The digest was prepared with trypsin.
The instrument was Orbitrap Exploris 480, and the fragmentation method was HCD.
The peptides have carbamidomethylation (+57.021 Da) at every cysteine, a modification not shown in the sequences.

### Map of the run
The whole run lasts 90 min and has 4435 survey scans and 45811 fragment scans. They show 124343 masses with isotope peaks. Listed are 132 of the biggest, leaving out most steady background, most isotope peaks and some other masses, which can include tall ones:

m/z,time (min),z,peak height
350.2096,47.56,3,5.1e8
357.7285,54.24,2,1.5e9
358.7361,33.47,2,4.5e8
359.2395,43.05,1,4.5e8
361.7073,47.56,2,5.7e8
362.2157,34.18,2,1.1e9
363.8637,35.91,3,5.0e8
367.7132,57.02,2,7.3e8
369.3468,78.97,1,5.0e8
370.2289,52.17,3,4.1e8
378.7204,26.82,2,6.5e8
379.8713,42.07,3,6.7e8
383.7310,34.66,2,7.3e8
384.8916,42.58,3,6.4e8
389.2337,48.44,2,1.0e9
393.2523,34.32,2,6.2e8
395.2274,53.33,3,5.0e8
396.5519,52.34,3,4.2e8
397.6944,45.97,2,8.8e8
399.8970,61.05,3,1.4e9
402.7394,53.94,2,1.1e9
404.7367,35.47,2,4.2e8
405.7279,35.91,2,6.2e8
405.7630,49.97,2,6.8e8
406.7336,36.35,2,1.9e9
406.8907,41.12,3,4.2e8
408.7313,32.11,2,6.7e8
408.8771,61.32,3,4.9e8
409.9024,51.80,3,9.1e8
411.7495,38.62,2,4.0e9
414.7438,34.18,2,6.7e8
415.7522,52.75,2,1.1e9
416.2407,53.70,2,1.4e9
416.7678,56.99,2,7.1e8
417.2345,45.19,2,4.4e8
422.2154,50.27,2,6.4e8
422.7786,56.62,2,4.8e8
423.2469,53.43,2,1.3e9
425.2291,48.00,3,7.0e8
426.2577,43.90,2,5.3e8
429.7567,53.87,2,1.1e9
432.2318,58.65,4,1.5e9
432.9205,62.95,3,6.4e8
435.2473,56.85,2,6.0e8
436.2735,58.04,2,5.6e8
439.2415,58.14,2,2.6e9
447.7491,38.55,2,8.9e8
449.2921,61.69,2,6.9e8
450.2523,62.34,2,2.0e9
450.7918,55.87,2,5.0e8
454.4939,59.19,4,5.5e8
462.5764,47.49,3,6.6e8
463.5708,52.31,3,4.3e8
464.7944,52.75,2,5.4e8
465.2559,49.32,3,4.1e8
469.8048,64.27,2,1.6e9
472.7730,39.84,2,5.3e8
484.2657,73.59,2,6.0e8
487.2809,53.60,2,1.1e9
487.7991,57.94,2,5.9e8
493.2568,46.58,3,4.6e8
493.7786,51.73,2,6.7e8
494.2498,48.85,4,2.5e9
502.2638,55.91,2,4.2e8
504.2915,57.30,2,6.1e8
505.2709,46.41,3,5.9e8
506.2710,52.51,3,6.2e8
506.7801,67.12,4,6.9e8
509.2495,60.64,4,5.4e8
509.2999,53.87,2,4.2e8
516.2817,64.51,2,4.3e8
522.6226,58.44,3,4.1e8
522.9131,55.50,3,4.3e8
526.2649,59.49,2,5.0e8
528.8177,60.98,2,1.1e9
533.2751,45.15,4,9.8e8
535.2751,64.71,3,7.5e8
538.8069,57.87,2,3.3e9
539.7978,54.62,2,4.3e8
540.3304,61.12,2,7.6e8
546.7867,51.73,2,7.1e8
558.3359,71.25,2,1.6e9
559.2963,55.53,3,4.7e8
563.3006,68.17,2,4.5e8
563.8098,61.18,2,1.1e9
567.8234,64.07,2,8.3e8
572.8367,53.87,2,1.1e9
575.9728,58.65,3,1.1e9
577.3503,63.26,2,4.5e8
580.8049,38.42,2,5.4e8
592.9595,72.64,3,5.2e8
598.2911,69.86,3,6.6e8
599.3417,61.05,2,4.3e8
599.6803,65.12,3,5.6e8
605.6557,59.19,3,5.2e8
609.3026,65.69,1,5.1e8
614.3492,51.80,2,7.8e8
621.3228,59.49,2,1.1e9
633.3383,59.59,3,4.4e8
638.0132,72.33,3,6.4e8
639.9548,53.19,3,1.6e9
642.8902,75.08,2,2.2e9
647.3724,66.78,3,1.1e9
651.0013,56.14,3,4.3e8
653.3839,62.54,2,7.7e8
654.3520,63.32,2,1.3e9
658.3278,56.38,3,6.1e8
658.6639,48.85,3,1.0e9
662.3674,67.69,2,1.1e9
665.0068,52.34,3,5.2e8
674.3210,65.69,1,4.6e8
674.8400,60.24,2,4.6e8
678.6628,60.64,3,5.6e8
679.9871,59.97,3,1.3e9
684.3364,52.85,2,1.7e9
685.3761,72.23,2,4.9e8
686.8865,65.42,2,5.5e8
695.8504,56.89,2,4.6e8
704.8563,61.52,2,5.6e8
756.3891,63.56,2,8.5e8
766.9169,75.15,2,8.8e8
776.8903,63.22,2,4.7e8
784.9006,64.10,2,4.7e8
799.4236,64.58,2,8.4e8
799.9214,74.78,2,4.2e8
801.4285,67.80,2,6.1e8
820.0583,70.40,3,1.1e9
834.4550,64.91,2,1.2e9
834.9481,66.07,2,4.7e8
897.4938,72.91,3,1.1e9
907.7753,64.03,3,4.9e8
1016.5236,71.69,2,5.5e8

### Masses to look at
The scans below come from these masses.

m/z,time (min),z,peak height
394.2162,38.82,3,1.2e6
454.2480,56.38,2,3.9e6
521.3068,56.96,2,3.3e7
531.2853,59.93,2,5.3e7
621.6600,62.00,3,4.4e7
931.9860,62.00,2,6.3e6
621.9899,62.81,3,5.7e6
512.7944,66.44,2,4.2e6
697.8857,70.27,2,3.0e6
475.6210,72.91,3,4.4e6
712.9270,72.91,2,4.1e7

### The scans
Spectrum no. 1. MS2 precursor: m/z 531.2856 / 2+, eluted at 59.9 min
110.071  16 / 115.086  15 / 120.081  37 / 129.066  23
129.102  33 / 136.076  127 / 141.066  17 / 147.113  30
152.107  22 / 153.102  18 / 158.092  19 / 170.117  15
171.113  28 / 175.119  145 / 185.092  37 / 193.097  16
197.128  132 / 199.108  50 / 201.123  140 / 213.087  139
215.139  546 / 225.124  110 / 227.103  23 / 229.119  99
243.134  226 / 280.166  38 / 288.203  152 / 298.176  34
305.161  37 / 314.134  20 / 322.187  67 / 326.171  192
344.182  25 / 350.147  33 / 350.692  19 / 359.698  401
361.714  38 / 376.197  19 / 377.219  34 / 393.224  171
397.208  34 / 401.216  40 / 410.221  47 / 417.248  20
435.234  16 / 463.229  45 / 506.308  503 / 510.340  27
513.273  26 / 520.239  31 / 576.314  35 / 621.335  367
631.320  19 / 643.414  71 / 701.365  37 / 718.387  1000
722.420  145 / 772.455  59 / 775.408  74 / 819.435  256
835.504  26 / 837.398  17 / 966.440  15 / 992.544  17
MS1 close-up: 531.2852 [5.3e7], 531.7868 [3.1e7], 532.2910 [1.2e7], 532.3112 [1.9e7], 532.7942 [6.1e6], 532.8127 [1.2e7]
Matched peaks: 175.119 = y1+ +R, 322.187 = y2+ +F, 393.224 = y3+ +A, 506.308 = y4+ +L, 621.335 = y5+ +D, 718.387 = y6+ +P, 359.698 = y6++, 819.435 = y7+ +T, 410.221 = y7++, 243.134 = b2+ +EL, 344.182 = b3+ +T, 158.092 = y1-NH3+, 305.161 = y2-NH3+, 376.197 = y3-NH3+, 701.365 = y6-NH3+, 350.692 = y6-H2O++, 401.216 = y7-H2O++, 225.124 = b2-H2O+, 326.171 = b3-H2O+, 215.139 = a2+, 171.113 = TP-CO internal, 185.092 = PD-CO internal, 199.108 = TP internal, 201.123 = DL-CO internal, 213.087 = PD internal, 229.119 = DL internal, 314.134 = TPD internal, 397.208 = PDLA internal, 120.081 = imm(F)
Peptide call: ELTPDLAFR (confidence 99%)

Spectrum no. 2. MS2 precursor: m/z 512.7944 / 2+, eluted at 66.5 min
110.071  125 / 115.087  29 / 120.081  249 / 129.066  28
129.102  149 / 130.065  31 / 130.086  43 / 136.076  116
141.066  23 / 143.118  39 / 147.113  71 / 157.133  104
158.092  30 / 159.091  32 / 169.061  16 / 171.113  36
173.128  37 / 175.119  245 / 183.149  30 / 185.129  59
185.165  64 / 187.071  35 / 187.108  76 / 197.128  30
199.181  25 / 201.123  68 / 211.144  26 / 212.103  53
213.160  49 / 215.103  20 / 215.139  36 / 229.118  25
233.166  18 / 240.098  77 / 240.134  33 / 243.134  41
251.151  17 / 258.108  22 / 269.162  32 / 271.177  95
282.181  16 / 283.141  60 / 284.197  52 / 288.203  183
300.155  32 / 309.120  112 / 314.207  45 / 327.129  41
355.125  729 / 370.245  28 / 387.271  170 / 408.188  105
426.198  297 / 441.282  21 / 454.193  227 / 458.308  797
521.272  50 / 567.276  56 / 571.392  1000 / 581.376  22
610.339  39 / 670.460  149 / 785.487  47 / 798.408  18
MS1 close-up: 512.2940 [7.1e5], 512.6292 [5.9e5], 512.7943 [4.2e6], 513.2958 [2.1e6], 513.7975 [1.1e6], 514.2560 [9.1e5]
Matched peaks: 175.119 = y1+ +R, 288.203 = y2+ +I, 387.271 = y3+ +V, 458.308 = y4+ +A, 571.392 = y5+ +I, 670.460 = y6+ +V, 785.487 = y7+ +D, 169.061 = b2+ +[-17.0265]-QG, 240.098 = b3+ +A, 355.125 = b4+ +D, 454.193 = b5+ +V, 567.276 = b6+ +I, 158.092 = y1-NH3+, 271.177 = y2-NH3+, 370.245 = y3-NH3+, 441.282 = y4-NH3+, 141.066 = a2+, 212.103 = a3+, 327.129 = a4+, 426.198 = a5+, 129.066 = GA internal, 143.118 = AV-CO internal, 157.133 = IA-CO internal, 171.113 = AV internal, 185.129 = IA internal, 185.165 = VI-CO internal, 187.071 = AD internal, 187.108 = DV-CO internal, 213.160 = VI internal, 215.103 = DV internal, 284.197 = VIA internal
Peptide call: [-17.0265]-QGADVIAVIR (confidence 99%)

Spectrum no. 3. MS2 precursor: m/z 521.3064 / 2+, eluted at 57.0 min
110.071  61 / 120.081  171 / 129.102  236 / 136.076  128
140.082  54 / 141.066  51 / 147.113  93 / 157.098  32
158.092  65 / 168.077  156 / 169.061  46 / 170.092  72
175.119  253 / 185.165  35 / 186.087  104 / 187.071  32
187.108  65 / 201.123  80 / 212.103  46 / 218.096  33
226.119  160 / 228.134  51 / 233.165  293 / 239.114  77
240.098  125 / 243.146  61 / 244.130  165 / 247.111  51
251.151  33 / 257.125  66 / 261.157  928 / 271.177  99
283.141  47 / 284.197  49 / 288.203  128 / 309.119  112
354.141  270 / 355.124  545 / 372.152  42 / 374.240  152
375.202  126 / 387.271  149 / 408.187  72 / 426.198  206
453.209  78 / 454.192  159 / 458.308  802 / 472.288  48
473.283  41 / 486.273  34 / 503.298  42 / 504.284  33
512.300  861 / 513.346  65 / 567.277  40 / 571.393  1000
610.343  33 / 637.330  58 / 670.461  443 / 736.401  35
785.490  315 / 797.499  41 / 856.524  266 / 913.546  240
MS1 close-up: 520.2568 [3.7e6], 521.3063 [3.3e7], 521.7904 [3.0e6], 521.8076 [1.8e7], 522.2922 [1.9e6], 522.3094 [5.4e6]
Against scan 2, the neutral mass is about 17.02 Da heavier. Shared peaks include that scan's y1+, y2+, y3+, y4+, y5+, y6+ and y7+. Moved by the same mass: that scan's b2+ to 186.087, b3+ to 257.125, b4+ to 372.152.
Matched peaks: 175.119 = y1+ +R, 288.203 = y2+ +I, 387.271 = y3+ +V, 458.308 = y4+ +A, 571.393 = y5+ +I, 670.461 = y6+ +V, 785.490 = y7+ +D, 856.524 = y8+ +A, 913.546 = y9+ +G, 186.087 = b2+ +QG, 257.125 = b3+ +A, 372.152 = b4+ +D, 271.177 = y2-NH3+, 168.077 = b2-H2O+, 169.061 = b2-NH3+, 239.114 = b3-H2O+, 240.098 = b3-NH3+, 354.141 = b4-H2O+, 355.124 = b4-NH3+, 453.209 = b5-H2O+, 454.192 = b5-NH3+, 567.277 = b6-NH3+, 637.330 = b7-H2O+, 736.401 = b8-H2O+, 158.092 = a2+, 512.300 = prec-H2O++, 187.071 = AD internal, 284.197 = VIA internal
Peptide call: QGADVIAVIR (confidence 99%)

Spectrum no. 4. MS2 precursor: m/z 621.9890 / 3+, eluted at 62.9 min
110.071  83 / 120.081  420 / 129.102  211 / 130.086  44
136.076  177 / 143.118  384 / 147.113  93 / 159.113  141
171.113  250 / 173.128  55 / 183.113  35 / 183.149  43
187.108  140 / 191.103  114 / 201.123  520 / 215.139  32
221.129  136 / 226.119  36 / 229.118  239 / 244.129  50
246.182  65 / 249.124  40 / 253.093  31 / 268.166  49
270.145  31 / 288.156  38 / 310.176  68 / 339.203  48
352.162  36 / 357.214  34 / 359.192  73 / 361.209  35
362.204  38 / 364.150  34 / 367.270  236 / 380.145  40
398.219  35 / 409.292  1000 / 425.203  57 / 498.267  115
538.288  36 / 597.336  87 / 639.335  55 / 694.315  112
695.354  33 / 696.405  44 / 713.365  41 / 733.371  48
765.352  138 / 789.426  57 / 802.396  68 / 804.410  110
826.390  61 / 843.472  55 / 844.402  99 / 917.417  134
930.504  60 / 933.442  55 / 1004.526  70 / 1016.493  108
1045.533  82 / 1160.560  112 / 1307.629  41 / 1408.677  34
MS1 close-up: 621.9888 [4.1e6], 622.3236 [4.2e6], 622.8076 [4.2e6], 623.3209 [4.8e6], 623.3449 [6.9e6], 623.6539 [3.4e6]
Matched peaks: 147.113 = y1+ +K, 246.182 = y2+ +V, 361.209 = y3+ +D, 498.267 = y4+ +H, 597.336 = y5+ +V, 696.405 = y6+ +V, 843.472 = y7+ +F, 930.504 = y8+ +S, 1045.533 = y9+ +N[+0.9840], 1160.560 = y10+ +D, 1307.629 = y11+ +F, 1408.677 = y12+ +T, 171.113 = b2+ +AV, 357.214 = b4+ +VS, 129.102 = y1-H2O+, 130.086 = y1-NH3+, 339.203 = b4-H2O+, 917.417 = b9-NH3+, 143.118 = a2+, 270.145 = SVT-H2O internal, 288.156 = SVT internal, 352.162 = VHD internal, 364.150 = TFD internal, 110.071 = imm(H), 120.081 = imm(F)
Peptide call: AVVSVTFDN[+0.9840]SFVVHDVK (confidence 99%)

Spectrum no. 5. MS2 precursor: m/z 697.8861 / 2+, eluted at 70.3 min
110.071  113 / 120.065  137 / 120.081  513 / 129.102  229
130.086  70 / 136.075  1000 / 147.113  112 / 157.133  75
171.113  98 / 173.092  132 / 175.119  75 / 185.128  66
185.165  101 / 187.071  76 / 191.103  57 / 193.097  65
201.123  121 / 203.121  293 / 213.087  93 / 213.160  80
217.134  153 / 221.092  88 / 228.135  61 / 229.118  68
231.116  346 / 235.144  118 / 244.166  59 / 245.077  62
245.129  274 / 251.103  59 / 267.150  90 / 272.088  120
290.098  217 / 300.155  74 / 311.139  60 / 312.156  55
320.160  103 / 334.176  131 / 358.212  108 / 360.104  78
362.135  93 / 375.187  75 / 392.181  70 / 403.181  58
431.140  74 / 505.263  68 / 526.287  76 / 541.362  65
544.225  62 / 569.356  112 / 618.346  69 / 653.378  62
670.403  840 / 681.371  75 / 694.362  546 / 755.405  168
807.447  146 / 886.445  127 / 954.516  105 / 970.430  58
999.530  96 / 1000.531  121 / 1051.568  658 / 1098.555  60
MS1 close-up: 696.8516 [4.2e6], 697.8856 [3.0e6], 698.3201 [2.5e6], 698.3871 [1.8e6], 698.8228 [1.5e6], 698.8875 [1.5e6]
Matched peaks: 175.119 = y1+ +R, 694.362 = y6+, 807.447 = y7+ +L, 954.516 = y8+ +F, 1051.568 = y9+ +P, 526.287 = y9++, 231.116 = b2+ +MV, 203.121 = a2+, 358.212 = IPF internal, 120.081 = imm(F)
Peptide call: MVIPFLPNNPPR (confidence 99%)
Apparently also in the isolation window: IGYVLADEDIIMHLEQTK [z=3] - 147.113 = y1+, 171.113 = b2+, 334.176 = b3+, 505.263 = y4+, 618.346 = y5+, 755.405 = y6+, 886.445 = y7+, 999.530 = y8+

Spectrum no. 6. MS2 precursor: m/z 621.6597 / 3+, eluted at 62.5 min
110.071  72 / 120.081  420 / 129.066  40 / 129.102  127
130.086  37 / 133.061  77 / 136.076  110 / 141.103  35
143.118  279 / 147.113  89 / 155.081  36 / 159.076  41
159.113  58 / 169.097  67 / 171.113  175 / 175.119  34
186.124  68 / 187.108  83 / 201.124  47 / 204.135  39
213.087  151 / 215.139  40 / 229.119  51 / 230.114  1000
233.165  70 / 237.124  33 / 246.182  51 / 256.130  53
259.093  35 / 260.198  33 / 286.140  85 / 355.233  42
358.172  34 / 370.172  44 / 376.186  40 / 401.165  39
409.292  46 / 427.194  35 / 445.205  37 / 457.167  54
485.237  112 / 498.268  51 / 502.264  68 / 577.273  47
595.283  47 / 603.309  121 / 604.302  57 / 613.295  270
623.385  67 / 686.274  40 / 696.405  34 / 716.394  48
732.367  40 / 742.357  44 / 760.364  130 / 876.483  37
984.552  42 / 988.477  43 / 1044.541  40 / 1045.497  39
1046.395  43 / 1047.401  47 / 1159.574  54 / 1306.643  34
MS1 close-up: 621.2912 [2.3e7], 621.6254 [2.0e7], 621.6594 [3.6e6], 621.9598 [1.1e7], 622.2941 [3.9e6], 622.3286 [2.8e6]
Against scan 4, the neutral mass is about 0.99 Da lighter. Recurring here: scan 4's b2+, y1+, y2+, y4+ and y6+. Moved by the same mass: scan 4's y9+ to 1044.541, y10+ to 1159.574, y11+ to 1306.643.
Matched peaks: 147.113 = y1+ +K, 246.182 = y2+ +V, 498.268 = y4+ +HD, 696.405 = y6+ +VV, 1044.541 = y9+ +NSF, 1159.574 = y10+ +D, 1306.643 = y11+ +F, 171.113 = b2+ +AV, 129.102 = y1-H2O+, 130.086 = y1-NH3+, 143.118 = a2+, 110.071 = imm(H), 120.081 = imm(F)
Peptide call: AVVSVTFDNSFVVHDVK (confidence 99%)

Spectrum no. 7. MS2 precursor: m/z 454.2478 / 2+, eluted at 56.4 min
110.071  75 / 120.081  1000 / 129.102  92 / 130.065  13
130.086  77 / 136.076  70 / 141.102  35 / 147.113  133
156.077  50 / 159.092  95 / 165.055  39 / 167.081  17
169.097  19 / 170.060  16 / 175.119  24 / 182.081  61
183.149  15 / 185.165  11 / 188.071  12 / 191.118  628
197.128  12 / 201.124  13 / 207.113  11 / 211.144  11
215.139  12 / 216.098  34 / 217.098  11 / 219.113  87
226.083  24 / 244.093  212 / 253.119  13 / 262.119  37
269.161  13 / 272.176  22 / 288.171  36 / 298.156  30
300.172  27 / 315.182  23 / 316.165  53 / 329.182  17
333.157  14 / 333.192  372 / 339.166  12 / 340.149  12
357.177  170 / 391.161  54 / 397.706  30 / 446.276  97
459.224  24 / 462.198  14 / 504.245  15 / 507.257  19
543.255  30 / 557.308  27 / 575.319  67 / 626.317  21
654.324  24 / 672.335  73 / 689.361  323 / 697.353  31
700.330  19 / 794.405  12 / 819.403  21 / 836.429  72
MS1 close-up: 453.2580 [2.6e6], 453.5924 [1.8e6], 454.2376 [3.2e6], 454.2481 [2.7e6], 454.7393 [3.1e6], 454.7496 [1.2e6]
Matched peaks: 156.077 = y1+ +H, 269.161 = y2+ +I, 626.317 = y5+ +LDE, 697.353 = y6+ +A, 794.405 = y7+ +P, 397.706 = y7++, 211.144 = b2+ +LP, 183.149 = a2+, 110.071 = imm(H)
Peptide call: LPALDEIH (confidence 65%); another sequence or form (confidence 35%)

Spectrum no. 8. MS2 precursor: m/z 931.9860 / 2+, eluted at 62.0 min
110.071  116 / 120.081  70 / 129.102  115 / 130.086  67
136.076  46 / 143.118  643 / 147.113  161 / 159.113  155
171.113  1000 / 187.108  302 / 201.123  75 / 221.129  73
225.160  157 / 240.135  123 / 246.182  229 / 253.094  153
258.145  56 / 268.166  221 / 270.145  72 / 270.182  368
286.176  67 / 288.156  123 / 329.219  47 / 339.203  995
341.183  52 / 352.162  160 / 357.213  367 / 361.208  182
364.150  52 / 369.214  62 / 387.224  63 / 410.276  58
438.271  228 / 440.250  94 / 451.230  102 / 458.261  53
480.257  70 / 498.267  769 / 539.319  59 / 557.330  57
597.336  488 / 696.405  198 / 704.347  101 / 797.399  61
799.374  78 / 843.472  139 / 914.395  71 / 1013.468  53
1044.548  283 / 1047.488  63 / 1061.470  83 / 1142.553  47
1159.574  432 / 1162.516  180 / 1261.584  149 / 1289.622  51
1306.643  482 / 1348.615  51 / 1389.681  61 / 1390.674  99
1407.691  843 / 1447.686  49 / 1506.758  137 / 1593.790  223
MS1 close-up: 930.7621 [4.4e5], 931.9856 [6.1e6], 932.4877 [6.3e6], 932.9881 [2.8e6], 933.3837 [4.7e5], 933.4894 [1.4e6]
Same neutral mass as scan 6, in a different charge state and at about the same time. The peaks in common include that scan's b2+, y1+, y2+, y4+, y6+, y9+, y10+ and y11+.
Matched peaks: 147.113 = y1+ +K, 246.182 = y2+ +V, 361.208 = y3+ +D, 498.267 = y4+ +H, 597.336 = y5+ +V, 696.405 = y6+ +V, 843.472 = y7+ +F, 1044.548 = y9+ +NS, 1159.574 = y10+ +D, 1306.643 = y11+ +F, 1407.691 = y12+ +T, 704.347 = y12++, 1506.758 = y13+ +V, 1593.790 = y14+ +S, 797.399 = y14++, 171.113 = b2+ +AV, 270.182 = b3+ +V, 357.213 = b4+ +S, 557.330 = b6+ +VT, 129.102 = y1-H2O+, 130.086 = y1-NH3+, 480.257 = y4-H2O+, 1142.553 = y10-NH3+, 1289.622 = y11-NH3+, 1389.681 = y12-H2O+, 1390.674 = y12-NH3+, 339.203 = b4-H2O+, 438.271 = b5-H2O+, 539.319 = b6-H2O+, 143.118 = a2+, 329.219 = a4+, 159.113 = VS-CO internal, 187.108 = VS internal, 201.123 = VT internal, 253.094 = HD internal, 268.166 = VVS-H2O internal, 270.145 = SVT-H2O internal, 286.176 = VVS internal, 288.156 = SVT internal, 352.162 = VHD internal, 364.150 = TFD internal, 387.224 = VSVT internal, 451.230 = VVHD internal, 110.071 = imm(H), 120.081 = imm(F)
Peptide call: AVVSVTFDNSFVVHDVK (confidence 99%)

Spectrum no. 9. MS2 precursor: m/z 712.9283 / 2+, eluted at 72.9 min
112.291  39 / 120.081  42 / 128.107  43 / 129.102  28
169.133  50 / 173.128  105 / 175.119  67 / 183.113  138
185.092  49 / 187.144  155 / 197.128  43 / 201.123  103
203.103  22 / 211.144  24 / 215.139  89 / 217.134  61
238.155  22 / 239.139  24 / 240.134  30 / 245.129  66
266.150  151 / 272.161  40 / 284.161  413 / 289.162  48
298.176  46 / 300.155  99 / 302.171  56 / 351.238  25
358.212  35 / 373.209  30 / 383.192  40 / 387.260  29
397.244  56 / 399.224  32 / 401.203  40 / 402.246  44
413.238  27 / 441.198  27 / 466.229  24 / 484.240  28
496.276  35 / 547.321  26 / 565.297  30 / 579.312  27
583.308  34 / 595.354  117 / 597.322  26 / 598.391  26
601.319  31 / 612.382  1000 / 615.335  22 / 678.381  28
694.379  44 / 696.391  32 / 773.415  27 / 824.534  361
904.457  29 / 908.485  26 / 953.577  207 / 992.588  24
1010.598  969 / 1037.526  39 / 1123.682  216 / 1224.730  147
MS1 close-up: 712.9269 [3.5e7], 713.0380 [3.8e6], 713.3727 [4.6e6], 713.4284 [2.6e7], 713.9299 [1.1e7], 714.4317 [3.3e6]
Matched peaks: 175.119 = y1+ +R, 289.162 = y2+ +N, 402.246 = y3+ +L, 612.382 = y5+ +PL, 824.534 = y7+ +LV, 953.577 = y8+ +E, 1010.598 = y9+ +G, 1123.682 = y10+ +L, 1224.730 = y11+ +T, 201.123 = b2+ +VT, 302.171 = b3+ +T, 601.319 = b6+ +LGE, 595.354 = y5-NH3+, 992.588 = y9-H2O+, 183.113 = b2-H2O+, 284.161 = b3-H2O+, 397.244 = b4-H2O+, 583.308 = b6-H2O+, 696.391 = b7-H2O+, 173.128 = a2+, 169.133 = VP-CO internal, 185.092 = TT-H2O internal, 187.144 = TL-CO internal, 197.128 = VP internal, 203.103 = TT internal, 211.144 = PL internal, 215.139 = TL internal, 272.161 = TLG internal, 300.155 = LGE internal, 373.209 = TTLG internal, 399.224 = GELV internal, 401.203 = TLGE internal, 413.238 = LGEL internal
Peptide call: VTTLGELVPLLNR (confidence 99%)

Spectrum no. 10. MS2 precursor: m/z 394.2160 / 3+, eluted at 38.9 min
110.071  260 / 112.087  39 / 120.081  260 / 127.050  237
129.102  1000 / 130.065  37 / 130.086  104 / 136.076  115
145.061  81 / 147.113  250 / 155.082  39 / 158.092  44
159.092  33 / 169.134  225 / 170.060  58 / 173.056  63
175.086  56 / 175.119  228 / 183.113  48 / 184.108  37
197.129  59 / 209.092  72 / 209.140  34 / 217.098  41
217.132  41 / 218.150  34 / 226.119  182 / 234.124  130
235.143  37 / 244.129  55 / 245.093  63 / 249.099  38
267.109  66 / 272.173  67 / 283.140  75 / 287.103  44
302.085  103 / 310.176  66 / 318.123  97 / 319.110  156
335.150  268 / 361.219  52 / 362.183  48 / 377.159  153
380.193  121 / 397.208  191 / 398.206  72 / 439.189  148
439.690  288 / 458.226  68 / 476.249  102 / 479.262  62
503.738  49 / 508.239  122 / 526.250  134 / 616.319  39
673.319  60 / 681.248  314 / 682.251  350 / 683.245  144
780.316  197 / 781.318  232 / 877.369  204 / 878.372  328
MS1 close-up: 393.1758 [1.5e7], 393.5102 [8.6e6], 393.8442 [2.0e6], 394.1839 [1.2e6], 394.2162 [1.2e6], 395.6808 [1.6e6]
Matched peaks: 147.113 = y1+ +K, 218.150 = y2+ +A, 267.109 = b2+ +EH, 380.193 = b3+ +L, 479.262 = b4+ +V, 129.102 = y1-H2O+, 130.086 = y1-NH3+, 458.226 = y4-NH3+, 249.099 = b2-H2O+, 362.183 = b3-H2O+, 110.071 = imm(H)
Peptide call: EHLVQVQEAK (confidence 90%)

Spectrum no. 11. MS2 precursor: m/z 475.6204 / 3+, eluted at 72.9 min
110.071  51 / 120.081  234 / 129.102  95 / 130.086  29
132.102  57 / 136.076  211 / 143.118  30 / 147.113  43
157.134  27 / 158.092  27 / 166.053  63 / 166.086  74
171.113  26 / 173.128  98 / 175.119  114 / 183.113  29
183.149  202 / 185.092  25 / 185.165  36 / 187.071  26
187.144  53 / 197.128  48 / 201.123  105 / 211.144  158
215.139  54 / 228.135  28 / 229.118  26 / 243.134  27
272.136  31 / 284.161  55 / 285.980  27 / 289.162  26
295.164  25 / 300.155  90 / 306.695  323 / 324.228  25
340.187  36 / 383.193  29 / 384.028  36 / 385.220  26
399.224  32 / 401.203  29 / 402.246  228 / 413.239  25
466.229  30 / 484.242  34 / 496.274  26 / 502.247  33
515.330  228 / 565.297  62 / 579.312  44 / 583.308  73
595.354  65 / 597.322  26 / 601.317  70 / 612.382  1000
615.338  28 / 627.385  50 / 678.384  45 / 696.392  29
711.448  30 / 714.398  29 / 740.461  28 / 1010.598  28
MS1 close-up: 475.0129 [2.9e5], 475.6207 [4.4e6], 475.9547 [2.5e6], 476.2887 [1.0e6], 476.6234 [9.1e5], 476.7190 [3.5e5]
The same neutral mass as scan 9, at another charge and at about the same time. Recurring here: scan 9's b2+, b6+, y1+, y2+, y3+, y5+ and y9+.
Matched peaks: 175.119 = y1+ +R, 289.162 = y2+ +N, 402.246 = y3+ +L, 515.330 = y4+ +L, 612.382 = y5+ +P, 306.695 = y5++, 711.448 = y6+ +V, 1010.598 = y9+ +GEL, 201.123 = b2+ +VT, 601.317 = b6+, 714.398 = b7+ +L, 158.092 = y1-NH3+, 272.136 = y2-NH3+, 385.220 = y3-NH3+, 595.354 = y5-NH3+, 183.113 = b2-H2O+, 284.161 = b3-H2O+, 583.308 = b6-H2O+, 696.392 = b7-H2O+, 173.128 = a2+, 143.118 = LG-CO internal, 171.113 = LG internal, 183.149 = PL-CO internal, 187.071 = GE internal, 187.144 = TL-CO internal, 197.128 = VP internal, 211.144 = PL internal, 215.139 = TL internal, 228.135 = LN internal, 243.134 = EL internal, 300.155 = LGE internal, 324.228 = PLL internal, 399.224 = GELV internal, 401.203 = TLGE internal, 413.239 = LGEL internal
Peptide call: VTTLGELVPLLNR (confidence 99%)

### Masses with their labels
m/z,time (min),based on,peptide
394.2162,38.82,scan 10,EHLVQVQEAK
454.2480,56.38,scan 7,LPALDEIH (uncertain)
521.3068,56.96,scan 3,QGADVIAVIR
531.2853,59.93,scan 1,ELTPDLAFR
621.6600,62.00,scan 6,AVVSVTFDNSFVVHDVK
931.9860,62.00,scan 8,AVVSVTFDNSFVVHDVK
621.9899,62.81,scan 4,AVVSVTFDN[+0.9840]SFVVHDVK
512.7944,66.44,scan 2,[-17.0265]-QGADVIAVIR
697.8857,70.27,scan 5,MVIPFLPNNPPR
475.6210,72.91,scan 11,VTTLGELVPLLNR
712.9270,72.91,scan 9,VTTLGELVPLLNR